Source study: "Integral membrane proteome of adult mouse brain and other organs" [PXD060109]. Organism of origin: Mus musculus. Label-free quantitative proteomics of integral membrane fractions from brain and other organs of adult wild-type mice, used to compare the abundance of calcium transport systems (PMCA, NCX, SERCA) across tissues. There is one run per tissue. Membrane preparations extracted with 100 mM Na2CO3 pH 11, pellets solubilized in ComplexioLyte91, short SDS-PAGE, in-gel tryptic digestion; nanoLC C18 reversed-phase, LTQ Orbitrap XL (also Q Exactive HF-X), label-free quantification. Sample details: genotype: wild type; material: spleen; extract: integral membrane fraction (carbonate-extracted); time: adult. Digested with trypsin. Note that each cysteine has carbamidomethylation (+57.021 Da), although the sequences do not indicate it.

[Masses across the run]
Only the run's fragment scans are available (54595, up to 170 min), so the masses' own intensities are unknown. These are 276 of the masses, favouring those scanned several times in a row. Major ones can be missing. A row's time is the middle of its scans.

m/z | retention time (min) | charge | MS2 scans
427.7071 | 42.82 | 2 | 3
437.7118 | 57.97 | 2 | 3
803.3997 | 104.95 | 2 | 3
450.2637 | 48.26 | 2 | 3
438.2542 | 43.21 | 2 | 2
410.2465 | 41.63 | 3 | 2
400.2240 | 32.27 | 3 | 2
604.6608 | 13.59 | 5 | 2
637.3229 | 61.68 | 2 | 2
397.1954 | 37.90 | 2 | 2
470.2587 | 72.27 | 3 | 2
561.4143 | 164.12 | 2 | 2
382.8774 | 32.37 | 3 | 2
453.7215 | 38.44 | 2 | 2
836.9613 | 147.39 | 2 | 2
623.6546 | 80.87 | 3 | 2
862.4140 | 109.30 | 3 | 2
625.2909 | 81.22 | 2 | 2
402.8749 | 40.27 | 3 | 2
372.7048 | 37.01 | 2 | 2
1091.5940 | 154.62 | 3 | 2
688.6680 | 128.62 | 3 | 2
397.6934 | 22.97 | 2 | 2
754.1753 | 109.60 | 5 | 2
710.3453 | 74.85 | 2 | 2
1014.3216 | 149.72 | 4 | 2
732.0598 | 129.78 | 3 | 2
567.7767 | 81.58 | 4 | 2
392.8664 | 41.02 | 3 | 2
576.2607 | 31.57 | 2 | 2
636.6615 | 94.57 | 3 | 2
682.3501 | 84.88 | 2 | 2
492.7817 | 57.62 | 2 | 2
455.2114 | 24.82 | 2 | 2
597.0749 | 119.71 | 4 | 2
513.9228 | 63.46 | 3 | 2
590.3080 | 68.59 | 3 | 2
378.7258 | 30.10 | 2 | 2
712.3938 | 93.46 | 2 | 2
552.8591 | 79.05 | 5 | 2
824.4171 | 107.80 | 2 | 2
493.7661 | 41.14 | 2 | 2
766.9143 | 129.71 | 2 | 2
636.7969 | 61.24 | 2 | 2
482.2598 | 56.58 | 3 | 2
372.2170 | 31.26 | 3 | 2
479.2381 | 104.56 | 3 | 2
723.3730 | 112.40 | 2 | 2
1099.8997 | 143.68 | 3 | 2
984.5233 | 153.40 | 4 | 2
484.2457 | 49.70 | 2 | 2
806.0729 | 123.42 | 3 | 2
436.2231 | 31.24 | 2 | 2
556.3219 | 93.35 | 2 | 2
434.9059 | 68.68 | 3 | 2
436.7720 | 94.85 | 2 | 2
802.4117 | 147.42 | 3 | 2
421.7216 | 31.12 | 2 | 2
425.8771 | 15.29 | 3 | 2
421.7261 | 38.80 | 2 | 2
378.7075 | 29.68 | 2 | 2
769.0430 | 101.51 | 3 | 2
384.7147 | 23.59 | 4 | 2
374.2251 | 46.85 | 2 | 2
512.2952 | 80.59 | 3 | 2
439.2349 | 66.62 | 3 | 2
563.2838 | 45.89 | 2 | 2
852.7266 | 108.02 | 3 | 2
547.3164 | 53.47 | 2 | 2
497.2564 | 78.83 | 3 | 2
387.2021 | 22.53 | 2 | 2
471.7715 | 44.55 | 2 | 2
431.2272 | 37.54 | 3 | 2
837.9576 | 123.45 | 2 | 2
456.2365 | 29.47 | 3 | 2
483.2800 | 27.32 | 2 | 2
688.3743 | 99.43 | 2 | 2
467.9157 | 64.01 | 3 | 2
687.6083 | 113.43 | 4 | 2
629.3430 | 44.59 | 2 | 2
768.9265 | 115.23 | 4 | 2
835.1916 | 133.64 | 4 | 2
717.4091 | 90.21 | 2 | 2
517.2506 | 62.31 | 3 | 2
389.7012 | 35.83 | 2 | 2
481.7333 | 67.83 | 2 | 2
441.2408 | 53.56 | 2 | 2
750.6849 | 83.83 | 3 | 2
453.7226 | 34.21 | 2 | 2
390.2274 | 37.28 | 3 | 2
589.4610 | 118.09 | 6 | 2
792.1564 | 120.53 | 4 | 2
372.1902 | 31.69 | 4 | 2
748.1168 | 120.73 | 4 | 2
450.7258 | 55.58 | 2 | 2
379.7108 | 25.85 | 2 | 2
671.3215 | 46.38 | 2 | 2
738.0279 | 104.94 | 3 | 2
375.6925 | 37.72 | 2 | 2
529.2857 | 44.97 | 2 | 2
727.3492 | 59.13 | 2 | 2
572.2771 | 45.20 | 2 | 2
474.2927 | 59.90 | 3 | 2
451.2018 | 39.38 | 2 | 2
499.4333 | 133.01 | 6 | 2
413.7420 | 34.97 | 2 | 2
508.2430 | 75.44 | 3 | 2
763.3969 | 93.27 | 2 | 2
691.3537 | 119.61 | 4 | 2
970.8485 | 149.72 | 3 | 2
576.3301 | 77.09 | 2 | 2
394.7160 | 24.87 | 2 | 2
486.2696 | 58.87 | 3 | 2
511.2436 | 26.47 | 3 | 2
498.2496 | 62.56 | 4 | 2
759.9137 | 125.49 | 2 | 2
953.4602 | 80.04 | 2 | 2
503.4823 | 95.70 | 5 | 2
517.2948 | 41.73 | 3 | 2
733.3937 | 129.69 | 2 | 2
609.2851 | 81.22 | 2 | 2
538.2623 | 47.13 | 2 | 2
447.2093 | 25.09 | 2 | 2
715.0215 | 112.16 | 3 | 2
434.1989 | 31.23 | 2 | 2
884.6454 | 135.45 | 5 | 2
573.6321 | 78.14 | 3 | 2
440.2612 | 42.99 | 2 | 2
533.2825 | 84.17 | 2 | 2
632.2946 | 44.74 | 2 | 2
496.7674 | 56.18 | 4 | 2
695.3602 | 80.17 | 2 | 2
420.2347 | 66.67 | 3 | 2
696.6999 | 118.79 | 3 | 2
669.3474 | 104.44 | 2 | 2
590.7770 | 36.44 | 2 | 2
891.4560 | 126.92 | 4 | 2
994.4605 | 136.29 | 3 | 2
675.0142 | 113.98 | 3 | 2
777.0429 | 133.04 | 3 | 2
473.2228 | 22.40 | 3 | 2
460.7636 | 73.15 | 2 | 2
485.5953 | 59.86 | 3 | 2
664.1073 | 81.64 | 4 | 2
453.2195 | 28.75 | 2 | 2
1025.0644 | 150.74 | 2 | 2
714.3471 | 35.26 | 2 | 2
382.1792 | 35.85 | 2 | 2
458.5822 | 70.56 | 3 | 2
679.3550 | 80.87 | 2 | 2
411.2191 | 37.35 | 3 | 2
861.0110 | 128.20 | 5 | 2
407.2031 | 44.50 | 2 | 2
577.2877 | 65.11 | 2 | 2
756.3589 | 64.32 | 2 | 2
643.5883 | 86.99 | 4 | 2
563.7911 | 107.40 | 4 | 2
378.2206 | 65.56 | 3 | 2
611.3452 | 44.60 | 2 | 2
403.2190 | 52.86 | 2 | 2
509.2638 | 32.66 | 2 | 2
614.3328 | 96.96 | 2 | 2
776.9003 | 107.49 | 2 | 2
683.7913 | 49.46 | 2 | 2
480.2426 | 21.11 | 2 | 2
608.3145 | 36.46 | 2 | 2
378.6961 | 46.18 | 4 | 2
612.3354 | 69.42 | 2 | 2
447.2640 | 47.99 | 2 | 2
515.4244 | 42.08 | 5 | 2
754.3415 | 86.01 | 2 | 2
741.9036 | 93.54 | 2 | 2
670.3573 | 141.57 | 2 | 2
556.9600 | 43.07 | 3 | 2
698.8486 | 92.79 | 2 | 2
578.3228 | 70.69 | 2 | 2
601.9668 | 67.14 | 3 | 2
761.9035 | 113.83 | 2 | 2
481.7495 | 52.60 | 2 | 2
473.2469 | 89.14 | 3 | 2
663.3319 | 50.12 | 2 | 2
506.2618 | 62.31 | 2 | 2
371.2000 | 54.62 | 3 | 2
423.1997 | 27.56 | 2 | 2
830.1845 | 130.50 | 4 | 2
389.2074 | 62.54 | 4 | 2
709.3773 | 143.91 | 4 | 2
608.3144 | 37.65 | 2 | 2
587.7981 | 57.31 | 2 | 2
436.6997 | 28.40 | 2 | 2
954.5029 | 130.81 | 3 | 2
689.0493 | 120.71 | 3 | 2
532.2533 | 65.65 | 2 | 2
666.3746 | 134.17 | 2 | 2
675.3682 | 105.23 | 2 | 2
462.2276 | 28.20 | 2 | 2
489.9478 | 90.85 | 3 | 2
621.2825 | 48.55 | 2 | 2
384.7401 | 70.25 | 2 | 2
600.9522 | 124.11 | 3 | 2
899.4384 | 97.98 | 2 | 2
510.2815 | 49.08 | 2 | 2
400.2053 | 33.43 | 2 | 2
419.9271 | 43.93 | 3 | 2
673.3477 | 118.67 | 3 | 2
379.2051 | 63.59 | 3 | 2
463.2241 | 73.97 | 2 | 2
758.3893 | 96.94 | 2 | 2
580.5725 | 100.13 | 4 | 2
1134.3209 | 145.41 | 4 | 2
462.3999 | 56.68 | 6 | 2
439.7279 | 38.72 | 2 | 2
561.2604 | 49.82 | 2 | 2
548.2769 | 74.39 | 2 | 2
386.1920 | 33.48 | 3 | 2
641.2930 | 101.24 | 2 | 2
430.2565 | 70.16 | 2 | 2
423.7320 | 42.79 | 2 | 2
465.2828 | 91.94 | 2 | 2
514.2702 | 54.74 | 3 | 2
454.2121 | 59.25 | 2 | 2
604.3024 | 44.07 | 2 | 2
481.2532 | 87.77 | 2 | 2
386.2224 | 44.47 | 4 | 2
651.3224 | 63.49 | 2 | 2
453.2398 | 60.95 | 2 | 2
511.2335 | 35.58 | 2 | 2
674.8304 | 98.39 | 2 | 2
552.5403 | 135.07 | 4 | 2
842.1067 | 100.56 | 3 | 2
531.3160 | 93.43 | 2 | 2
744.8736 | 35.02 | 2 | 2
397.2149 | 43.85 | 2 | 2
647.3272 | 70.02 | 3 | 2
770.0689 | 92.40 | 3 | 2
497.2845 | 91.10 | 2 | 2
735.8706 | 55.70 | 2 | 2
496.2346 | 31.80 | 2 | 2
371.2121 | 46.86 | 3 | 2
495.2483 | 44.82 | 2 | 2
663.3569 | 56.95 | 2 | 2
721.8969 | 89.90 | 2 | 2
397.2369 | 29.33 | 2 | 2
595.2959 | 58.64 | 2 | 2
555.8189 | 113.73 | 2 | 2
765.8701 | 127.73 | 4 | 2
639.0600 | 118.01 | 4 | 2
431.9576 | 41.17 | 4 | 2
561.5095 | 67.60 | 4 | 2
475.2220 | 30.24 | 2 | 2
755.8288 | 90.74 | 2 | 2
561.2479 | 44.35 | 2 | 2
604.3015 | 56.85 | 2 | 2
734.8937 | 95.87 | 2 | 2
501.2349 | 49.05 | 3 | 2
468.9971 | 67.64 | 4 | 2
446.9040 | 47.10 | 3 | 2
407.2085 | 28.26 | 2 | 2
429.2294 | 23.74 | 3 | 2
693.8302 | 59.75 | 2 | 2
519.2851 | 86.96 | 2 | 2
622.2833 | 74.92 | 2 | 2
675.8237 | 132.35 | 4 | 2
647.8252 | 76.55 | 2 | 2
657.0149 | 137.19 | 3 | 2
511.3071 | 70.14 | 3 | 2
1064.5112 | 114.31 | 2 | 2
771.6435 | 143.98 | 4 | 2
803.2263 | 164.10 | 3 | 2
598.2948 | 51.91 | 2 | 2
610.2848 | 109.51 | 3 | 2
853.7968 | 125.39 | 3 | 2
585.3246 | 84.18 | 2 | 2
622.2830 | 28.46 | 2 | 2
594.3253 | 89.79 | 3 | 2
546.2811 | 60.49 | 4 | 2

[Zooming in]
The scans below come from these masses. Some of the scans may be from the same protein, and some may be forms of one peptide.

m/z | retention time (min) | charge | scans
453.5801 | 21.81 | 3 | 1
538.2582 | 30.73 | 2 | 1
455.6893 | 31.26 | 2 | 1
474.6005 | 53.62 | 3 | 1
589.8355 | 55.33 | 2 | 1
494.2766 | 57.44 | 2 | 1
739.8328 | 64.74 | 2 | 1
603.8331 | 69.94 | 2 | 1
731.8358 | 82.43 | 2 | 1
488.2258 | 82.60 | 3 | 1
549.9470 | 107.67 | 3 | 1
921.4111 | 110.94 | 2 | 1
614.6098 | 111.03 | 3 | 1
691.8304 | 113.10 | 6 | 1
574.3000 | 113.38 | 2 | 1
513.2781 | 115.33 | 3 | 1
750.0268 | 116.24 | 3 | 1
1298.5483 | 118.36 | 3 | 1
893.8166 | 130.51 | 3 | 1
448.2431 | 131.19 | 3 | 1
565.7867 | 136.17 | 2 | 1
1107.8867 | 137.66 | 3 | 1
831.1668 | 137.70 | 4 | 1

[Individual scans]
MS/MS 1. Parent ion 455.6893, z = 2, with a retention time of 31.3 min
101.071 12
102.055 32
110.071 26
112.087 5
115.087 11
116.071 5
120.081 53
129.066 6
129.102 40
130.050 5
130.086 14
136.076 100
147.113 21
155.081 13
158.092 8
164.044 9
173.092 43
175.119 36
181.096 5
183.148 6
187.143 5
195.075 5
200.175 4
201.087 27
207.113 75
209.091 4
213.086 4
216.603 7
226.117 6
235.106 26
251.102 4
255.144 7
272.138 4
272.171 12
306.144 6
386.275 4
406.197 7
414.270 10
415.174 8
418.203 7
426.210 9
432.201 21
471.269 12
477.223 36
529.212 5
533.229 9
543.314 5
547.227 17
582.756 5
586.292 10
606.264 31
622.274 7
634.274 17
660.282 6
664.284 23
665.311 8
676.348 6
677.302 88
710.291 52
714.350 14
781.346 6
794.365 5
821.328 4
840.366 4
Best candidate: AEYS(+27.99)PCR (prob. 90%)
From: Integrin alpha-IIb (Itga2b, Q9QUM0)
Matched peaks: {"immonium Y": 136.076, "y5+": 710.291, "a2+": 173.092, "y1+": 175.119, "immonium E": 102.055, "b2+": 201.087, "y3+": 432.201, "y4+": 547.227, "y1-NH3+": 158.092, "y3-NH3+": 415.174, "immonium R-NH3": 112.087, "y4-H2O+": 529.212, "y6-H2O+": 821.328}

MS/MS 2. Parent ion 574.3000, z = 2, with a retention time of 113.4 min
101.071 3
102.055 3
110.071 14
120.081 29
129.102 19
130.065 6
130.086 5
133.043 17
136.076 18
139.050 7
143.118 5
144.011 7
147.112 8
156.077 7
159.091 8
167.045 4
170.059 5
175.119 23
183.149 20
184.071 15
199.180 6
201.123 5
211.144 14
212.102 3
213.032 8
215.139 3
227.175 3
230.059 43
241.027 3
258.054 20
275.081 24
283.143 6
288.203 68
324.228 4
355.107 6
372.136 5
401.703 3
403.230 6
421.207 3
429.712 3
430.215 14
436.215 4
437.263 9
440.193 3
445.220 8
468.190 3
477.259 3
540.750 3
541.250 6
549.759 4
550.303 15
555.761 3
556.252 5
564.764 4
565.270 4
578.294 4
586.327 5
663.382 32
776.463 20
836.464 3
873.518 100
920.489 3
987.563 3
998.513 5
Best candidate: CNPLLFDLR (prob. 99%)
From: Integrin alpha-IIb (Itga2b, Q9QUM0)
Matched peaks: {"y7+": 873.518, "y2+": 288.203, "y5+": 663.382, "immonium F": 120.081, "b2+": 275.081, "y1+": 175.119, "y6+": 776.463, "b2-NH3+": 258.054, "int PL-CO": 183.149, "a1+": 133.043, "y4+": 550.303, "int PL": 211.144, "y7++": 437.263, "int LL-CO": 199.180, "b3-NH3+": 355.107, "y3+": 403.230, "int PLLFD": 586.327, "b3+": 372.136, "int PLL": 324.228, "int LL": 227.175, "b4-NH3+": 468.190, "y8+": 987.563, "int NP": 212.102}

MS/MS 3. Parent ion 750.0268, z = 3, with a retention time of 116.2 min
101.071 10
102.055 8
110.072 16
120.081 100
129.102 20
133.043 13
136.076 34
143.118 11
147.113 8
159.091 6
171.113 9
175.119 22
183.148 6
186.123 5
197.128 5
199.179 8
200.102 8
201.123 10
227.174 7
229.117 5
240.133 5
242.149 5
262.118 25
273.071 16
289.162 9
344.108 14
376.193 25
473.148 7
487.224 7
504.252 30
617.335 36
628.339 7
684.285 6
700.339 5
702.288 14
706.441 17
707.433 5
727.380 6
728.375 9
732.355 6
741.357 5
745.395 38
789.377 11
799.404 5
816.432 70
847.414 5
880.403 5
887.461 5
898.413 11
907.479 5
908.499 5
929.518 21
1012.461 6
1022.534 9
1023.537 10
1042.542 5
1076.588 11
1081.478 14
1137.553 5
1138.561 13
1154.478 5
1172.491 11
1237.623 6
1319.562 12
Best candidate: (+27.99)-DEAEKTPVGGCFLAQLQSGGR (prob. 85%) or something unlisted (prob. 15%)
From: Integrin alpha-IIb (Itga2b, Q9QUM0)
Matched peaks: {"immonium F": 120.081, "y8+": 816.432, "y7+": 745.395, "y6+": 617.335, "y5+": 504.252, "y4+": 376.193, "y1+": 175.119, "y9+": 929.518, "b2+": 273.071, "b3+": 344.108, "b6+": 702.288, "immonium C(cam)": 133.043, "b12+": 1319.562, "b11+": 1172.491, "b8+": 898.413, "y10+": 1076.588, "immonium Q": 101.071, "y3+": 289.162, "y7-NH3+": 728.375, "immonium E": 102.055, "int AQ": 200.102, "y5-NH3+": 487.224, "b4+": 473.148, "b10+": 1012.461, "y7-H2O+": 727.380, "b6-H2O+": 684.285, "int PV": 197.128, "b11-H2O+": 1154.478, "b8-H2O+": 880.403, "int QL": 242.149, "y8-NH3+": 799.404}

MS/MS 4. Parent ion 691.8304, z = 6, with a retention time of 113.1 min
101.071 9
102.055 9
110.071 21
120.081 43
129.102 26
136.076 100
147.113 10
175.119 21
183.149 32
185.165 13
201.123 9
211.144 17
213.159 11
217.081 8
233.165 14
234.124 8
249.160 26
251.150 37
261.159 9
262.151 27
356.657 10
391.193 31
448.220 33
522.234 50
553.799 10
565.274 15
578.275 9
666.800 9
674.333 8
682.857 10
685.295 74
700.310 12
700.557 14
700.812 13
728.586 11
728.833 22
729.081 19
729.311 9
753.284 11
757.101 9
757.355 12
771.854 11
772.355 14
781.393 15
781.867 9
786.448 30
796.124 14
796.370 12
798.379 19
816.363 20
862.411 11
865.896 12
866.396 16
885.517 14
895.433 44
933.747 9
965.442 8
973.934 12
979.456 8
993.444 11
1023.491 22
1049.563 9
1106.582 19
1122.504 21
Best candidate: LHGEQM(+15.99)ASYFGHSVAVTDVN(+0.98)GDGRHDLLVGAPLYMESR (prob. 90%)
From: Integrin alpha-IIb (Itga2b, Q9QUM0)
Matched peaks: {"immonium Y": 136.076, "y5+": 685.295, "y4+": 522.234, "y7+": 895.433, "immonium F": 120.081, "b2+": 251.150, "y7++": 448.220, "int PL-CO": 183.149, "y3+": 391.193, "y2+": 262.151, "y9+": 1023.491, "y1+": 175.119, "immonium H": 110.071, "b15++": 816.363, "y6+": 798.379, "int PL": 211.144, "b16++ iso1": 866.396, "b5+": 565.274, "int LV-CO": 185.165, "b18++": 973.934, "b16++": 865.896, "int LV": 213.159, "b6++": 356.657, "immonium E": 102.055, "int VT": 201.123, "immonium Q": 101.071, "int TD": 217.081}

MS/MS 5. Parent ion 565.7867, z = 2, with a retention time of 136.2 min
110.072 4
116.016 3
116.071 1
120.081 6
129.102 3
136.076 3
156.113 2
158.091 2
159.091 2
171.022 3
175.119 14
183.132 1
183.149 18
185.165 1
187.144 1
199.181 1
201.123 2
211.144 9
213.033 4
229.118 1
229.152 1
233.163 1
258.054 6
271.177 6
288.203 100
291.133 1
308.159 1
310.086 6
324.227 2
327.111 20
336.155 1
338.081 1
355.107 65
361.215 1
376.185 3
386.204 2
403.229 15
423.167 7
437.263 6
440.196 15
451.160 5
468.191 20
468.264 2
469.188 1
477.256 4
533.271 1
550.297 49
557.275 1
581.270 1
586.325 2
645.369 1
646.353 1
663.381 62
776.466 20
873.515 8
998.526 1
Against scan 2, this peptide measures about 17.03 Da lighter. The peaks in common include that scan's y1+, y2+, y3+, y4+, y5+, y6+, y7+ and y7++. Shifted by that mass: scan 2's b2+ to 258.054, b3+ to 355.107.
Best candidate: CN(-17.03)PLLFDLR (prob. 90%)
From: Integrin alpha-IIb (Itga2b, Q9QUM0)
Matched peaks: {"y2+": 288.203, "b3+": 355.107, "y5+": 663.381, "y4+": 550.297, "a3+": 327.111, "y6+": 776.466, "b4+": 468.191, "int PL-CO": 183.149, "a4+": 440.196, "y3+": 403.229, "y1+": 175.119, "int PL": 211.144, "y7+": 873.515, "immonium F": 120.081, "y2-NH3+": 271.177, "y7++": 437.263, "b2+": 258.054, "b4-NH3+": 451.160, "y8-NH3++": 477.256, "int LFD": 376.185, "int PLLFD": 586.325, "int PLL": 324.227, "int DL-CO": 201.123, "y1-NH3+": 158.091, "y3-NH3+": 386.204, "precursor-NH3++": 557.275, "int N(-17.03)PL": 308.159, "b3-NH3+": 338.081, "y5-NH3+": 646.353, "int DL": 229.118, "y4-NH3+": 533.271, "b5+": 581.270, "y5-H2O+": 645.369}

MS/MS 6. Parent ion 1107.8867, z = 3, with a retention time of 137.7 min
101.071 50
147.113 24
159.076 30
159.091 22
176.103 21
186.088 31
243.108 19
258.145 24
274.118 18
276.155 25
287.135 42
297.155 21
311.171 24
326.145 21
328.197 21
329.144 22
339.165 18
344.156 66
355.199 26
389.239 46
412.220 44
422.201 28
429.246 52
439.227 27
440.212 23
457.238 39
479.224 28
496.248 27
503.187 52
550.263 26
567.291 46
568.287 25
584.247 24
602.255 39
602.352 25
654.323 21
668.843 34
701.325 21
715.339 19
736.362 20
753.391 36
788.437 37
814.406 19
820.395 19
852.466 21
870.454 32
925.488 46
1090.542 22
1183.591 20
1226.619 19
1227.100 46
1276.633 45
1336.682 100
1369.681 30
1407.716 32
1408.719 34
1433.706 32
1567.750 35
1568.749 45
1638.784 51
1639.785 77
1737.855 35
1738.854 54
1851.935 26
Best candidate: TGQGLGASVVSWNDVIVACAPWQHWNVLEK (prob. 99%)
From: Integrin alpha-IIb (Itga2b, Q9QUM0)
Matched peaks: {"y10+": 1336.682, "y13+ iso1": 1639.785, "b4+": 344.156, "y14+ iso1": 1738.854, "a5+": 429.246, "int SWND": 503.187, "y13+": 1638.784, "immonium Q": 101.071, "b7-H2O+": 567.291, "y3+": 389.239, "y7+": 925.488, "y12+ iso1": 1568.749, "b3+": 287.135, "b5+": 457.238, "y6+": 788.437, "b9-H2O+": 753.391, "y14+": 1737.855, "y12+": 1567.750, "y11+ iso1": 1408.719, "y10++": 668.843, "y11+": 1407.716, "int GQ": 186.088, "b2+": 159.076, "b5-H2O+": 439.227, "b6-H2O+": 496.248, "y5+": 602.352, "y2+": 276.155, "y2-H2O+": 258.145, "y1+": 147.113, "b5-NH3+": 440.212, "int NDV": 329.144, "immonium W": 159.091, "b8-H2O+": 654.323, "b4-H2O+": 326.145, "b10-H2O+": 852.466, "int GQG": 243.108, "int SW": 274.118}

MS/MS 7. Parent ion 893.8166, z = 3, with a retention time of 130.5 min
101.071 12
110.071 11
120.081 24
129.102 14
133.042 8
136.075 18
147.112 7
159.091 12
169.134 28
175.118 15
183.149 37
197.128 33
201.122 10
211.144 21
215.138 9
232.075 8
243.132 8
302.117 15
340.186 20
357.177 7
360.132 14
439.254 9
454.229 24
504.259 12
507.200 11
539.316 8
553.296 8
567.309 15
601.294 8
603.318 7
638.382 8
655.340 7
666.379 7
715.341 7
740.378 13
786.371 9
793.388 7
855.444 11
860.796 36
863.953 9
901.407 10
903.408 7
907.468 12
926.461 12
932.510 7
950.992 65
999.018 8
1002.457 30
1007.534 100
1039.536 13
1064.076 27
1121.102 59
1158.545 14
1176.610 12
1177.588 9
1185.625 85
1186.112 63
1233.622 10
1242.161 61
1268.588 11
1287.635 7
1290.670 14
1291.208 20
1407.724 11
Best candidate: VPIENIISSYRPGTLLWHVSNQR (prob. 99%)
From: Integrin alpha-IIb (Itga2b, Q9QUM0)
Matched peaks: {"y17++": 1007.534, "y20++": 1185.625, "y16++": 950.992, "y21++": 1242.161, "y19++": 1121.102, "int PI-CO": 183.149, "y22+++": 860.796, "b2+": 197.128, "a2+": 169.134, "y18++": 1064.076, "int PI": 211.144, "int PIE": 340.186, "immonium Y": 136.075, "y1+": 175.118, "int PIENI": 567.309, "y22++": 1290.670, "y6+": 740.378, "y8+": 1039.536, "immonium W": 159.091, "immonium Q": 101.071, "y20-H2O++": 1176.610, "y15++": 907.468, "y7+": 926.461, "y4+": 504.259, "y14-NH3++": 855.444, "y12+": 1407.724, "immonium H": 110.071, "int IS": 201.122, "int TL": 215.138, "y14++": 863.953, "b4+": 439.254, "a6+": 638.382, "b5+": 553.296, "int IE": 243.132, "y17-NH3++": 999.018, "y5+": 603.318, "b6+": 666.379, "int IEN": 357.177}
Likely also present: ACQFPVSLLEECSGVTDANFGYSK, 3+, precursor 893.74. Ions: y1+ 147.112, b2+ 232.075, b3+ 360.132, y4+ 454.229, b4+ 507.200, y5+ 601.294, y6+ 715.341, y7+ 786.371, y8+ 901.407, y11+ 1158.545

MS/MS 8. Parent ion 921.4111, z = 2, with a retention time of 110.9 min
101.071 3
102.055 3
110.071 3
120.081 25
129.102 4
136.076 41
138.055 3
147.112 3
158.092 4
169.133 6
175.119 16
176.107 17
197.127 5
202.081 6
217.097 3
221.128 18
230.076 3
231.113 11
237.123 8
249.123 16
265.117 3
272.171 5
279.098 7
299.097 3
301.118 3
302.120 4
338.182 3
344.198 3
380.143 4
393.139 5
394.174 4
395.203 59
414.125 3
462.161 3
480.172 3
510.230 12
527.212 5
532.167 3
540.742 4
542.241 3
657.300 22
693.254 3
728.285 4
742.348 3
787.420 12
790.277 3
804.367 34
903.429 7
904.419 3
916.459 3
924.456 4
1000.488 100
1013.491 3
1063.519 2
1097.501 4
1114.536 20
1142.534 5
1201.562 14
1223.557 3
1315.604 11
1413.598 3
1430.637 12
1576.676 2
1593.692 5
Best candidate: FTYDNSNPVFFDGYR (prob. 99%)
From: Integrin alpha-IIb (Itga2b, Q9QUM0)
Matched peaks: {"y8+": 1000.488, "y3+": 395.203, "immonium Y": 136.076, "y6+": 804.367, "immonium F": 120.081, "y5+": 657.300, "y9+": 1114.536, "a2+": 221.128, "b2+": 249.123, "y1+": 175.119, "y10+": 1201.562, "y4+": 510.230, "y12+": 1430.637, "b2-H2O+": 231.113, "y11+": 1315.604, "int TY-CO": 237.123, "y7+": 903.429, "int YD": 279.098, "int PV-CO": 169.133, "int NS": 202.081, "y13+": 1593.692, "int PV": 197.127, "int YDN": 393.139, "b4+": 527.212, "int TYD": 380.143, "y9-NH3+": 1097.501, "b6+": 728.285, "b3-H2O+": 394.174, "y1-NH3+": 158.092, "int TY": 265.117, "int DN": 230.076, "int YDNS": 480.172, "int PVF": 344.198, "y12-NH3+": 1413.598, "y2+": 338.182, "y13-NH3+": 1576.676}
Likely also present: AYHEQLTVAEITNACFEPANQMVK, 3+, precursor 922.11. Ions: y1+ 147.112, b6+ 742.348, y8+ 916.459, y9+ 1063.519, y10+ 1223.557

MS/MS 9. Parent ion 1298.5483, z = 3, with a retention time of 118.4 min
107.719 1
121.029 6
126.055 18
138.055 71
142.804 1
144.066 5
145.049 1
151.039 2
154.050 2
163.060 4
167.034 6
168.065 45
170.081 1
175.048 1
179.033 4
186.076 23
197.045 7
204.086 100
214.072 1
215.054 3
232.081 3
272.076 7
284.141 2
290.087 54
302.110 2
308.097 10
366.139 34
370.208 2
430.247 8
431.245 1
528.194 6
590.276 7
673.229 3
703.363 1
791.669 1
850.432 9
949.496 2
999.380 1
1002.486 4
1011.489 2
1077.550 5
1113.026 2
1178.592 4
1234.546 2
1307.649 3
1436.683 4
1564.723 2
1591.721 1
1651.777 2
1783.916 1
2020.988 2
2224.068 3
Best candidate: ALN(+1871.63)ASQEETGAVFLCPWK picked at isotope +1 (prob. 90%)
From: Integrin alpha-IIb (Itga2b, Q9QUM0)
Matched peaks: {"HexNAc": 204.086, "HexNAc fragment": 138.055, "NeuGc-H2O": 290.087, "HexNAc-2H2O": 168.065, "HexHexNAc": 366.139, "HexNAc-H2O": 186.076, "NeuGc": 308.097, "y6+": 850.432, "y3+": 430.247, "y4+": 590.276, "Hex2HexNAc": 528.194, "HexNAc fragment": 144.066, "y9+": 1077.550, "y10+": 1178.592, "y12+": 1436.683, "Y1+": 2224.068, "y11+": 1307.649, "y7+": 949.496, "Y0+": 2020.988, "b4+": 370.208, "int PW": 284.141, "y14+": 1651.777, "y13+": 1564.723, "b15+": 1591.721, "y5+": 703.363}

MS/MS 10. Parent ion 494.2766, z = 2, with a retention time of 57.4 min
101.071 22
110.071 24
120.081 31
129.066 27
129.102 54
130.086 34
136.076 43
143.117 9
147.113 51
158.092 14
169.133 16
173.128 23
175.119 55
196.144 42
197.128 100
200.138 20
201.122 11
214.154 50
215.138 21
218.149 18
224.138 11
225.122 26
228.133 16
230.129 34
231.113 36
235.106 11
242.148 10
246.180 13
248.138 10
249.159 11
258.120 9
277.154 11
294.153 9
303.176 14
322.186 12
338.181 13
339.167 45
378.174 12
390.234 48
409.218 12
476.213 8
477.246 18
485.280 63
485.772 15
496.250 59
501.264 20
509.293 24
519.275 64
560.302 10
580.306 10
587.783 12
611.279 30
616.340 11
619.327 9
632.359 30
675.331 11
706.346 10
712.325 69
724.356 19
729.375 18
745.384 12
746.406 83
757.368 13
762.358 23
Best candidate: QINLEGSVK (prob. 99%)
From: Caveolae-associated protein 2 (Cavin2, Q63918)
Matched peaks: {"y7+": 746.406, "y5+": 519.275, "y1-H2O+": 129.102, "y1+": 147.113, "a2+": 214.154, "y4+": 390.234, "b3-NH3+": 339.167, "y1-NH3+": 130.086, "y6+": 632.359, "b2-NH3+": 225.122, "a1+": 101.071, "y5-H2O+": 501.264, "b7-H2O+": 724.356, "y7-NH3+": 729.375, "b3-H2O+": 338.181, "y2+": 246.180, "b2-H2O+": 224.138, "b2+": 242.148, "b5-H2O+": 580.306}
Likely also present: QFTDSSFR, 2+, precursor 494.23. Ions: y1+ 175.119, y2+ 322.186, y3+ 409.218, y4+ 496.250, y5+ 611.279, y6+ 712.325

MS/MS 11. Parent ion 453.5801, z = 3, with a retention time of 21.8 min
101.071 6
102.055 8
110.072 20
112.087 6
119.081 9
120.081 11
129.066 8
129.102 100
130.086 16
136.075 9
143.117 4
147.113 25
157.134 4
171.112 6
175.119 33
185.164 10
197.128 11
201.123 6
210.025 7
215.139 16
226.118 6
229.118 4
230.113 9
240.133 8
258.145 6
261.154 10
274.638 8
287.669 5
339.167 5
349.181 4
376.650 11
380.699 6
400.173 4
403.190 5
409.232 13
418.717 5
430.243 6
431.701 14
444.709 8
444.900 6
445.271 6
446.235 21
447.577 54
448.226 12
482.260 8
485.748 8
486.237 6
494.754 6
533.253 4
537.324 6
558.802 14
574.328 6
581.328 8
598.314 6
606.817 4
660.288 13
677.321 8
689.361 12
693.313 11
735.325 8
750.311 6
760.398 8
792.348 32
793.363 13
Best candidate: EIKEVADKGQGGK (prob. 99%)
From: Phosphoprotein associated with glycosphingolipid-enriched microdomains 1 (Pag1, Q3U1F9)
Matched peaks: {"y1-H2O+": 129.102, "precursor-H2O+++": 447.577, "y1+": 147.113, "y5+": 446.235, "a2+": 215.139, "y1-NH3+": 130.086, "y11++": 558.802, "y7+": 689.361, "y3+": 261.154, "b4-H2O+": 482.260, "y8+": 760.398, "a1+": 102.055, "y10-H2O++": 485.748, "b5-H2O+": 581.328, "y8++": 380.699, "y9++": 430.243, "y10++": 494.754, "y10-NH3++": 486.237, "y6+": 574.328, "immonium Q": 101.071, "y6++": 287.669, "b12++": 606.817}

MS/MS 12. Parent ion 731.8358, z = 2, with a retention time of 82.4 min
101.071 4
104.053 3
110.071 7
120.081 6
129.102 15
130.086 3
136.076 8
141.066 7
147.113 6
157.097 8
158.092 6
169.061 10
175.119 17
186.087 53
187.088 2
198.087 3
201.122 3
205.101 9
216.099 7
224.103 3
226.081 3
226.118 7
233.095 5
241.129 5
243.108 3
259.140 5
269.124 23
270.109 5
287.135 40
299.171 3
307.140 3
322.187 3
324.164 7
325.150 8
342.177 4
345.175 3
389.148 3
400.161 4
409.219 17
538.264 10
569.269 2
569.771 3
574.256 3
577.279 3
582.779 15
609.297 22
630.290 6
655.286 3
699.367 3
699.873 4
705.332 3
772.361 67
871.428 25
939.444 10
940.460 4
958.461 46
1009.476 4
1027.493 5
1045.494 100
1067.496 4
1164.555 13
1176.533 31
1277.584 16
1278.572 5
Best candidate: ANTMSSVYAESFR (prob. 99%)
From: Integrin alpha-IIb (Itga2b, Q9QUM0)
Matched peaks: {"y9+": 1045.494, "y6+": 772.361, "b2+": 186.087, "y8+": 958.461, "b3+": 287.135, "y10+": 1176.533, "y7+": 871.428, "b3-H2O+": 269.124, "y5+": 609.297, "y1+": 175.119, "y3+": 409.219, "y11+": 1277.584, "b2-NH3+": 169.061, "y4+": 538.264, "int TM-CO": 205.101, "immonium Y": 136.076, "int NT": 216.099, "immonium F": 120.081, "y11-H2O++": 630.290, "a2+": 158.092, "int TM": 233.095, "y9-H2O+": 1027.493, "b3-NH3+": 270.109, "a3+": 259.140, "y8-H2O+": 940.460, "b4-H2O+": 400.161, "int NT-H2O": 198.087, "y2+": 322.187, "immonium M": 104.053, "b2+ iso1": 187.088}

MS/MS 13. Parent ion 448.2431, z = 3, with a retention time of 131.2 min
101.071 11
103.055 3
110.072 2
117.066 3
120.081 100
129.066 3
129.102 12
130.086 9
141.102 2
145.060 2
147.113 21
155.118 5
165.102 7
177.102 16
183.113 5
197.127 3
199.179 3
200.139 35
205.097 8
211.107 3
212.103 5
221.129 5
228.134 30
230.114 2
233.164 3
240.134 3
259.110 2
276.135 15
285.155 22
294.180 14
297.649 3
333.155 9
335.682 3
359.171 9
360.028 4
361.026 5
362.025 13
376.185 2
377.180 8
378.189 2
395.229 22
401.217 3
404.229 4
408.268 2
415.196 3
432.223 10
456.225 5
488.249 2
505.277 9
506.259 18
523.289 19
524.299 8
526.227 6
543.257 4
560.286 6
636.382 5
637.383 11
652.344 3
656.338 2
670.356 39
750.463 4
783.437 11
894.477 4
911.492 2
Best candidate: NLGFQIFQTFK (prob. 99%)
From: Integrin alpha-IIb (Itga2b, Q9QUM0)
Matched peaks: {"immonium F": 120.081, "y5+": 670.356, "a2+": 200.139, "b2+": 228.134, "y3+": 395.229, "b3+": 285.155, "y1+": 147.113, "y4+": 523.289, "y4-NH3+": 506.259, "int GF-CO": 177.102, "int FQ": 276.135, "y2+": 294.180, "y1-H2O+": 129.102, "immonium Q": 101.071, "y6+": 783.437, "b4+": 432.223, "y1-NH3+": 130.086, "int GFQ": 333.155, "y4-H2O+": 505.277, "int FQT-H2O": 359.171, "int GF": 205.097, "int FQT": 377.180, "b5+": 560.286, "int QT-H2O": 212.103, "a4+": 404.229, "b5-NH3+": 543.257, "y7-NH3+": 894.477, "b4-NH3+": 415.196, "b2-NH3+": 211.107, "y5-H2O+": 652.344, "y5++": 335.682, "y7+": 911.492, "int QT": 230.114, "b6-NH3+": 656.338}

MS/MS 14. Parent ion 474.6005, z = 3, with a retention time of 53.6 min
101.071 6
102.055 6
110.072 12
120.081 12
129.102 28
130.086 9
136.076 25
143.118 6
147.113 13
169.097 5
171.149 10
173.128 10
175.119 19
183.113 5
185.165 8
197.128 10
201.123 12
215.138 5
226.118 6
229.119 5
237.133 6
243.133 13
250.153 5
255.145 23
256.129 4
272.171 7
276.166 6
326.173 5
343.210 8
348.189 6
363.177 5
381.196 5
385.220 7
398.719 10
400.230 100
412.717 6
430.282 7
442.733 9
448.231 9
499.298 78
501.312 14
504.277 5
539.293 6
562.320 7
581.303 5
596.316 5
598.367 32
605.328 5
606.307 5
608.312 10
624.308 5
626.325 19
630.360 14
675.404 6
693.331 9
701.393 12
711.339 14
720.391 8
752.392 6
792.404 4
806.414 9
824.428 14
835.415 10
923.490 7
Best candidate: DKHGSVSIVVGAPR (prob. 99%)
From: Integrin alpha-IIb (Itga2b, Q9QUM0)
Matched peaks: {"y4+": 400.230, "y5+": 499.298, "y6+": 598.367, "y2-NH3+": 255.145, "y1+": 175.119, "b7+": 711.339, "b8+": 824.428, "immonium H": 110.072, "int SI": 201.123, "int SI-CO": 173.128, "b8-H2O+": 806.414, "b7-H2O+": 693.331, "y3+": 343.210, "y2+": 272.171, "b9+": 923.490, "b2-H2O+": 226.118, "b8++": 412.717, "b6+": 624.308, "b3-H2O+": 363.177, "int AP": 169.097, "a6+": 596.316, "y5++": 250.153, "b6-H2O+": 606.307, "int SI-H2O": 183.113}
Likely also present: RVEPGSPAEAAALR, 3+, precursor 475.26. Ions: b3+ 385.220, y5+ 501.312, b5+ 539.293, b6+ 626.325, y6+ 630.360, y7+ 701.393

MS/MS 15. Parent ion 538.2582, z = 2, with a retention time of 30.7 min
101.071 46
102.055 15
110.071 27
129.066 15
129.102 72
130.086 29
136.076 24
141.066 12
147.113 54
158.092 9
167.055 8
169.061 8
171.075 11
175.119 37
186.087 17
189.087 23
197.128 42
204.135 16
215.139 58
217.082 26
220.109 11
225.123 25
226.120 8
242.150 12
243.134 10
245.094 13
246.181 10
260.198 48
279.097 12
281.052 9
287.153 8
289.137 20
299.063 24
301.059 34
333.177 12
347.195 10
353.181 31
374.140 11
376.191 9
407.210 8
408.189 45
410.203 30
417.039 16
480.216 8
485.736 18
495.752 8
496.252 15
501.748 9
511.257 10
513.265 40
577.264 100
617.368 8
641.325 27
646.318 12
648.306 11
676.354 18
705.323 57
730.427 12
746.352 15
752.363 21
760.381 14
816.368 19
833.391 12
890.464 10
Best candidate: ELQGAPM(+15.99)EGK (prob. 99%)
From: Phosphoprotein associated with glycosphingolipid-enriched microdomains 1 (Pag1, Q3U1F9)
Matched peaks: {"y5+": 577.264, "y1-H2O+": 129.102, "a2+": 215.139, "y7+": 705.323, "y1+": 147.113, "immonium Q": 101.071, "y8-H2O++": 408.189, "y5-CH4SO+": 513.265, "b3-H2O+": 353.181, "b4-H2O+": 410.203, "y1-NH3+": 130.086, "y7-CH4SO+": 641.325, "b2-H2O+": 225.123, "y5++": 289.137, "y8-NH3+": 816.368, "y2+": 204.135, "a1+": 102.055, "y3+": 333.177, "y8+": 833.391, "int PM(+15.99)E": 374.140, "y6+": 648.306, "b2+": 243.134, "y4+": 480.216, "int GAP": 226.120}

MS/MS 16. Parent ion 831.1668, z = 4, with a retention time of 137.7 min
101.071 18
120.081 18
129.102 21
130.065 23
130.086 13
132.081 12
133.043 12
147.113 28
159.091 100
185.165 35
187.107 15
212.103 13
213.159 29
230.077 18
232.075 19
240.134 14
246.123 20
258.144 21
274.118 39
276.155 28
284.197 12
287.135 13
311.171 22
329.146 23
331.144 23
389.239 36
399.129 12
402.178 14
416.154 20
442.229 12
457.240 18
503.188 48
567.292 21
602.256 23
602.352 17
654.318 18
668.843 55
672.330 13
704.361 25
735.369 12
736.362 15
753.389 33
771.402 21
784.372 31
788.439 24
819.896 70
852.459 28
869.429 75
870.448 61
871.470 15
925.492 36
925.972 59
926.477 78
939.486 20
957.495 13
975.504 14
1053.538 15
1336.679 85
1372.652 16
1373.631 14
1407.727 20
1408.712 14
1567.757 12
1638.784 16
Same neutral mass as scan 6, in a different charge state and at about the same time. Shared peaks include scan 6's y5+, y6+, y7+, y10+, y10++, y11+, y12+ and y13+.
Best candidate: TGQGLGASVVSWNDVIVACAPWQHWNVLEK (prob. 99%)
From: Integrin alpha-IIb (Itga2b, Q9QUM0)
Matched peaks: {"immonium W": 159.091, "y10+": 1336.679, "y15++ iso1": 926.477, "y14++": 869.429, "y13++": 819.896, "y15++": 925.972, "y10++": 668.843, "int SWND": 503.188, "int SW": 274.118, "y3+": 389.239, "y7+": 925.492, "int VI-CO": 185.165, "b9-H2O+": 753.389, "y12++": 784.372, "int VI": 213.159, "y1+": 147.113, "b10-H2O+": 852.459, "y2+": 276.155, "y11++": 704.361, "y6+": 788.439, "int NDV": 329.146, "int VAC": 331.144, "b7-H2O+": 567.292, "y2-H2O+": 258.144, "b9+": 771.402, "y1-H2O+": 129.102, "int SW-CO": 246.123, "b11-H2O+": 939.486, "y11+": 1407.727, "int WND": 416.154, "int AC": 232.075, "b8-H2O+": 654.318, "b5+": 457.240, "int ND": 230.077, "immonium Q": 101.071, "y5+": 602.352, "b14+": 1372.652, "y13+": 1638.784, "int SV": 187.107, "y8+": 1053.538, "y16++": 975.504, "int VACA": 402.178, "y1-NH3+": 130.086, "b3+": 287.135, "b11+": 957.495, "b8+": 672.330, "int NDVI": 442.229, "immonium C(cam)": 133.043, "int IVA": 284.197, "y12+": 1567.757}

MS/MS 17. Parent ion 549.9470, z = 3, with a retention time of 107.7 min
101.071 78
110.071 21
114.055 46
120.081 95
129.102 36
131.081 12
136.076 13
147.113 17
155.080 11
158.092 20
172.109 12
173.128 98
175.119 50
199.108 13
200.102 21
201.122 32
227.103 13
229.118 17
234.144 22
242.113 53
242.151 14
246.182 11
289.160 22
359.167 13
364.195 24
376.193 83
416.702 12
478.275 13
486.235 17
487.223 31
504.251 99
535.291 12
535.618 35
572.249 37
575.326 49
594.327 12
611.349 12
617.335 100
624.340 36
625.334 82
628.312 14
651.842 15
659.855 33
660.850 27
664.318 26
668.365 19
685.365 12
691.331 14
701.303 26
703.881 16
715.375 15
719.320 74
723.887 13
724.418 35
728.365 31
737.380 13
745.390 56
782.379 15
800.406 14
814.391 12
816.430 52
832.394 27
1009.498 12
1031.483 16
Compared with scan 3, this peptide measures about 600.24 Da lighter. The peaks in common include that scan's y1+, y3+, y4+, y5+, y6+, y7+ and y8+. Moved by the same mass: scan 3's b11+ to 572.249 (b6+ here), b12+ to 719.320 (b7+ here).
Best candidate: TPVGGCFLAQLQSGGR (prob. 99%)
From: Integrin alpha-IIb (Itga2b, Q9QUM0)
Matched peaks: {"y6+": 617.335, "y5+": 504.251, "immonium F": 120.081, "y4+": 376.193, "immonium Q": 101.071, "b7+": 719.320, "y7+": 745.390, "y8+": 816.430, "y1+": 175.119, "b6+": 572.249, "y7-NH3+": 728.365, "y5-NH3+": 487.223, "b8+": 832.394, "b7-H2O+": 701.303, "y7-H2O++": 364.195, "y3+": 289.160, "int AQ": 200.102, "y1-NH3+": 158.092, "y5-H2O+": 486.235, "b10+": 1031.483, "int QL": 242.151, "b2+": 199.108, "y4-NH3+": 359.167, "int AQ-CO": 172.109, "b8-H2O+": 814.391}

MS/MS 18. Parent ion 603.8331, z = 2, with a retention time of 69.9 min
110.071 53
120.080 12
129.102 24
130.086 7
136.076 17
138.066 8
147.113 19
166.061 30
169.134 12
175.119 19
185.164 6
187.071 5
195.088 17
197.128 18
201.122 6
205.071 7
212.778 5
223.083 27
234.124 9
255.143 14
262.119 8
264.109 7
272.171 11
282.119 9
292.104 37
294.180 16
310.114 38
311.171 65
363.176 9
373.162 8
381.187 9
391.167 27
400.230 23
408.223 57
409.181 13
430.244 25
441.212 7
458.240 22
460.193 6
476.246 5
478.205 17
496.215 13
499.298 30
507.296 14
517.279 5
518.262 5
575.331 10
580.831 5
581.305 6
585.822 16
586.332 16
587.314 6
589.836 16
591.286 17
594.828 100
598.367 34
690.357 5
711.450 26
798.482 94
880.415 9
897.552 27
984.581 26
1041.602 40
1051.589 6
Against scan 14, the neutral mass is about 215.13 Da lighter. Shared peaks include scan 14's y1+, y2+, y4+, y5+ and y6+. Moved by the same mass: that scan's b6+ to 409.181 (b4+ here), b7+ to 496.215 (b5+ here).
Best candidate: (+27.99)-HGSVSIVVGAPR (prob. 90%)
From: Integrin alpha-IIb (Itga2b, Q9QUM0)
Matched peaks: {"precursor-H2O++": 594.828, "y8+": 798.482, "immonium H": 110.071, "y11+": 1041.602, "b3+": 310.114, "b3-H2O+": 292.104, "y6+": 598.367, "y5+": 499.298, "b1+": 166.061, "b2+": 223.083, "y9+": 897.552, "y10+": 984.581, "y7+": 711.450, "y4+": 400.230, "y1+": 175.119, "b5-H2O+": 478.205, "b6-H2O+": 591.286, "a2+": 195.088, "y2-NH3+": 255.143, "b4+": 409.181, "b5+": 496.215, "y2+": 272.171, "a3+": 282.119, "a4+": 381.187, "a1+": 138.066, "b2-H2O+": 205.071, "int SI": 201.122, "b7-H2O+": 690.357}

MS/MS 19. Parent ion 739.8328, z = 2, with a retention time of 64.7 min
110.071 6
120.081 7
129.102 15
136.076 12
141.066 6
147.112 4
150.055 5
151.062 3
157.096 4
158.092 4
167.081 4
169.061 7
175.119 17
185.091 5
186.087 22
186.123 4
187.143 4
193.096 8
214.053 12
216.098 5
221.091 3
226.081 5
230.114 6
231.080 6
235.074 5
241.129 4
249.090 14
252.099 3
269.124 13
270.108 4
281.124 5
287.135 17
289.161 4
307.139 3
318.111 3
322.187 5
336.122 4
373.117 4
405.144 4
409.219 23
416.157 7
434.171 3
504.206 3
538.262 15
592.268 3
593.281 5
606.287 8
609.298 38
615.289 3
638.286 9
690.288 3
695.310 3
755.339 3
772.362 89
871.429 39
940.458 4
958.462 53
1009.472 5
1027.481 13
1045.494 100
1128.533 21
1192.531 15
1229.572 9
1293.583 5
Compared with scan 12, this peptide measures about 15.99 Da heavier. The peaks in common include scan 12's y2+, y3+, y4+, y5+, y6+, y7+, y8+ and y9+. Moved by the same mass: that scan's y10+ to 1192.531, y11+ to 1293.583.
Best candidate: ANTM(+15.99)SSVYAESFR (prob. 99%)
From: Integrin alpha-IIb (Itga2b, Q9QUM0)
Matched peaks: {"y9+": 1045.494, "y6+": 772.362, "y8+": 958.462, "y7+": 871.429, "y5+": 609.298, "y3+": 409.219, "b2+": 186.087, "y10-CH4SO+": 1128.533, "y1+": 175.119, "b3+": 287.135, "y4+": 538.262, "y10+": 1192.531, "int TM(+15.99)": 249.090, "y9-H2O+": 1027.481, "b3-H2O+": 269.124, "immonium Y": 136.076, "y11-CH4SO+": 1229.572, "y11-H2O++": 638.286, "b2-NH3+": 169.061, "immonium F": 120.081, "b4-H2O+": 416.157, "int TM(+15.99)-H2O": 231.080, "y2+": 322.187, "int NT": 216.098, "y11+": 1293.583, "int M(+15.99)S": 235.074, "int TM(+15.99)S": 336.122, "b3-NH3+": 270.108, "a2+": 158.092, "y8-H2O+": 940.458, "b4+": 434.171, "y5-NH3+": 592.268, "y6-NH3+": 755.339, "int TM(+15.99)S-H2O": 318.111, "y12-H2O++": 695.310}

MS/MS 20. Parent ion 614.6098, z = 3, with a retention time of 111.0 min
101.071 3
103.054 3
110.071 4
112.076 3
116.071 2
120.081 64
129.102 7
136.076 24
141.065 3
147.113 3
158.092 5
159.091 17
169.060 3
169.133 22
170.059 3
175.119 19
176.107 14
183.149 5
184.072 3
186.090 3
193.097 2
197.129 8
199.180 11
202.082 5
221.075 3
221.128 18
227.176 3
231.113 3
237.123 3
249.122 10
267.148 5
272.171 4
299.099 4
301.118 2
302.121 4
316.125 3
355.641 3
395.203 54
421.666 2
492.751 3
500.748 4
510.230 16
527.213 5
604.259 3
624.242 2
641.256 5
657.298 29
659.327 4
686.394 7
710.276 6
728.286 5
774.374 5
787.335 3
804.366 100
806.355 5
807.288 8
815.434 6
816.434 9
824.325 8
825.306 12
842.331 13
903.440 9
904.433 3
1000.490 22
The same neutral mass as scan 8, in a different charge state and at about the same time. Recurring here: scan 8's b6+, y1+, y3+, y4+, y5+, y6+, y7+ and y8+.
Best candidate: FTYDNSNPVFFDGYR (prob. 99%)
From: Integrin alpha-IIb (Itga2b, Q9QUM0)
Matched peaks: {"y6+": 804.366, "immonium F": 120.081, "y3+": 395.203, "y5+": 657.298, "immonium Y": 136.076, "int PV-CO": 169.133, "y8+": 1000.490, "y1+": 175.119, "a2+": 221.128, "y4+": 510.230, "b7+": 842.331, "b7-NH3+": 825.306, "b2+": 249.122, "y7+": 903.440, "b7-H2O+": 824.325, "int PV": 197.129, "b6-H2O+": 710.276, "b5+": 641.256, "b6+": 728.286, "y1-NH3+": 158.092, "int NS": 202.082, "b4+": 527.213, "y8++": 500.748, "y6-NH3+": 787.335, "b2-H2O+": 231.113, "int NSN": 316.125, "int NS-H2O": 184.072}

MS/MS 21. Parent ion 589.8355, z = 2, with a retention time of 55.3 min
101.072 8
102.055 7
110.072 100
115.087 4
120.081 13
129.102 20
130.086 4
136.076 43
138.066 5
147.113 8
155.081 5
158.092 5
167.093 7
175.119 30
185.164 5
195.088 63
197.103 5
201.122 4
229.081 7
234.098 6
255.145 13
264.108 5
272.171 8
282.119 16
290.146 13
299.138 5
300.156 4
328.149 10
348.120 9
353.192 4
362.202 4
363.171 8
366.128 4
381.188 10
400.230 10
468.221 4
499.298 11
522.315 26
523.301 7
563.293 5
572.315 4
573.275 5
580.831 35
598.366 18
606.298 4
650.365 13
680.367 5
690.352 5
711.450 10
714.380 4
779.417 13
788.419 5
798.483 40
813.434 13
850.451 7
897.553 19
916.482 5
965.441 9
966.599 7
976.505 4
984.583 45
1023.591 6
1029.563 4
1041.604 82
Against scan 18, the neutral mass is about 28.00 Da lighter. The peaks in common include that scan's y4+, y5+, y6+, y7+, y8+, y9+, y10+ and y11+. Shifted by that mass: scan 18's b2+ to 195.088, b3+ to 282.119, b4+ to 381.188, b5+ to 468.221.
Best candidate: HGSVSIVVGAPR (prob. 99%)
From: Integrin alpha-IIb (Itga2b, Q9QUM0)
Matched peaks: {"immonium H": 110.072, "y11+": 1041.604, "b2+": 195.088, "y10+": 984.583, "y8+": 798.483, "precursor-H2O++": 580.831, "y1+": 175.119, "y9+": 897.553, "y6+": 598.366, "b3+": 282.119, "y2-NH3+": 255.145, "y5+": 499.298, "y7+": 711.450, "y4+": 400.230, "b4+": 381.188, "y2+": 272.171, "a2+": 167.093, "y11-H2O+": 1023.591, "b6-H2O+": 563.293, "b7+": 680.367, "b3-H2O+": 264.108, "y1-NH3+": 158.092, "b5+": 468.221, "a4+": 353.192, "int SI": 201.122}

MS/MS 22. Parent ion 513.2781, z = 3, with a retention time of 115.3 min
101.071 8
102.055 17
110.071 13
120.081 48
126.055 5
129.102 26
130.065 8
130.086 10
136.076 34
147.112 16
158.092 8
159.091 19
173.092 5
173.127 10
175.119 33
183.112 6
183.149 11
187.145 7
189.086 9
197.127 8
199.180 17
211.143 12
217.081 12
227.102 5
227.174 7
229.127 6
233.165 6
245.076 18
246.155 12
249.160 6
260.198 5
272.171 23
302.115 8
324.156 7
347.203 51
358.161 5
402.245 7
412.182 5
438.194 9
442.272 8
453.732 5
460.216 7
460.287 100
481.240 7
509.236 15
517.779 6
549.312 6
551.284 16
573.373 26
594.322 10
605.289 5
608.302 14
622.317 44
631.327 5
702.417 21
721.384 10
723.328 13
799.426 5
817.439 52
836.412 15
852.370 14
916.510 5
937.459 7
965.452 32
Best candidate: IPPENAVDEILTAR (prob. 99%)
From: Phosphoprotein associated with glycosphingolipid-enriched microdomains 1 (Pag1, Q3U1F9)
Matched peaks: {"y4+": 460.287, "y7+": 817.439, "y3+": 347.203, "b6+": 622.317, "y1+": 175.119, "b9+": 965.452, "y5+": 573.373, "y6+": 702.417, "int DE": 245.076, "immonium E": 102.055, "int IL-CO": 199.180, "b5+": 551.284, "int PPENA": 509.236, "b8+": 836.412, "int PPENAV": 608.302, "b2+": 211.143, "y2+": 246.155, "int DE-CO": 217.081, "a2+": 183.149, "a6+": 594.322, "b7+": 721.384, "int PPEN": 438.194, "y1-NH3+": 158.092, "y4-H2O+": 442.272, "int PPE": 324.156, "int IL": 227.174, "a9+": 937.459, "y2-NH3+": 229.127, "int PE": 227.102, "y7-H2O+": 799.426, "int PENA": 412.182, "int TA": 173.092, "b6-NH3+": 605.289, "int DEI": 358.161, "y8+": 916.510}

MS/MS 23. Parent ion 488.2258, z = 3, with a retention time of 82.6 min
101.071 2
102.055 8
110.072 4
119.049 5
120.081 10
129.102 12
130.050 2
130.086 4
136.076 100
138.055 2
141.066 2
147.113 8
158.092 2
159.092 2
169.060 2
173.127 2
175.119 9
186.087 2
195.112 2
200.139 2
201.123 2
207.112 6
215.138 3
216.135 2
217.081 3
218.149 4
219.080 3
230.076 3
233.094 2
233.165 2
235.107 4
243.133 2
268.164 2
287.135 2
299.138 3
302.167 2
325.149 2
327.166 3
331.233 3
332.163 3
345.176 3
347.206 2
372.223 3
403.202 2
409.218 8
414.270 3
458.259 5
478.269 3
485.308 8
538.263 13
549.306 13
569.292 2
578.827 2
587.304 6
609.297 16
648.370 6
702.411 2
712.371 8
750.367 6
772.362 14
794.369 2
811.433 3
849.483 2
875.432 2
Same neutral mass as scan 12, in a different charge state and at about the same time. Recurring here: that scan's b2+, b3+, y1+, y3+, y4+, y5+ and y6+.
Best candidate: ANTMSSVYAESFR (prob. 99%)
From: Integrin alpha-IIb (Itga2b, Q9QUM0)
Matched peaks: {"immonium Y": 136.076, "y5+": 609.297, "y6+": 772.362, "y4+": 538.263, "immonium F": 120.081, "y1+": 175.119, "y3+": 409.218, "immonium E": 102.055, "int YA-CO": 207.112, "int YA": 235.107, "int MS": 219.080, "int ES": 217.081, "b3+": 287.135, "a2+": 158.092, "b2+": 186.087, "int TM": 233.094, "b2-NH3+": 169.060}
Likely also present: KSEIEYYAM(+15.99)LAK, 3+, precursor 487.91. Ions: y1+ 147.113, b2+ 216.135, y2+ 218.149, y3+ 331.233, b3+ 345.176, b4+ 458.259, y4+ 478.269, y5+ 549.306, b5+ 587.304, y6+ 712.371, b6+ 750.367, y7+ 875.432

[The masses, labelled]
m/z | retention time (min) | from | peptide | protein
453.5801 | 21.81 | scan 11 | EIKEVADKGQGGK | Pag1
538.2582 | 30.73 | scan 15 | ELQGAPM(+15.99)EGK | Pag1
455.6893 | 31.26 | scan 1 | AEYS(+27.99)PCR | Itga2b
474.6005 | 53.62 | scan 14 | DKHGSVSIVVGAPR | Itga2b
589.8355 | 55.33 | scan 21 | HGSVSIVVGAPR | Itga2b
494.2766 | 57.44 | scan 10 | QINLEGSVK | Cavin2
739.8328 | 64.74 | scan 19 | ANTM(+15.99)SSVYAESFR | Itga2b
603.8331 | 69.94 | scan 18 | (+27.99)-HGSVSIVVGAPR | Itga2b
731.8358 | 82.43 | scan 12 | ANTMSSVYAESFR | Itga2b
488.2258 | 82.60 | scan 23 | ANTMSSVYAESFR | Itga2b
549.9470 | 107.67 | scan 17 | TPVGGCFLAQLQSGGR | Itga2b
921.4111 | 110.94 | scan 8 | FTYDNSNPVFFDGYR | Itga2b
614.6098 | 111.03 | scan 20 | FTYDNSNPVFFDGYR | Itga2b
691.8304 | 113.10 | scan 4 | LHGEQM(+15.99)ASYFGHSVAVTDVN(+0.98)GDGRHDLLVGAPLYMESR | Itga2b
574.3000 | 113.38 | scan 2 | CNPLLFDLR | Itga2b
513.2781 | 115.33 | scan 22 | IPPENAVDEILTAR | Pag1
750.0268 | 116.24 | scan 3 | (+27.99)-DEAEKTPVGGCFLAQLQSGGR | Itga2b
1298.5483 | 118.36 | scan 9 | ALN(+1871.63)ASQEETGAVFLCPWK picked at isotope +1 | Itga2b
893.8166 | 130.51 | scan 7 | VPIENIISSYRPGTLLWHVSNQR | Itga2b
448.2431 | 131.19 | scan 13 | NLGFQIFQTFK | Itga2b
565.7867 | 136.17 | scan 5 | CN(-17.03)PLLFDLR | Itga2b
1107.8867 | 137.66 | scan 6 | TGQGLGASVVSWNDVIVACAPWQHWNVLEK | Itga2b
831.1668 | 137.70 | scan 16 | TGQGLGASVVSWNDVIVACAPWQHWNVLEK | Itga2b

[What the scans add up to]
- Scans 1, 2, 3, 4, 5, 6, 7, 8, 9, 12, 13, 14, 16, 17, 18, 19, 20, 21 and 23: 13 peptides of Integrin alpha-IIb (Itga2b, Q9QUM0). These scans cover residues 59-90, 96-104, 109-149, 151-191, 228-265 and 310-347 of its 1033 residues.
- Scans 11, 15 and 22: 3 peptides of Phosphoprotein associated with glycosphingolipid-enriched microdomains 1 (Pag1, Q3U1F9). These scans cover residues 138-151, 188-200 and 209-218 of its 429 residues.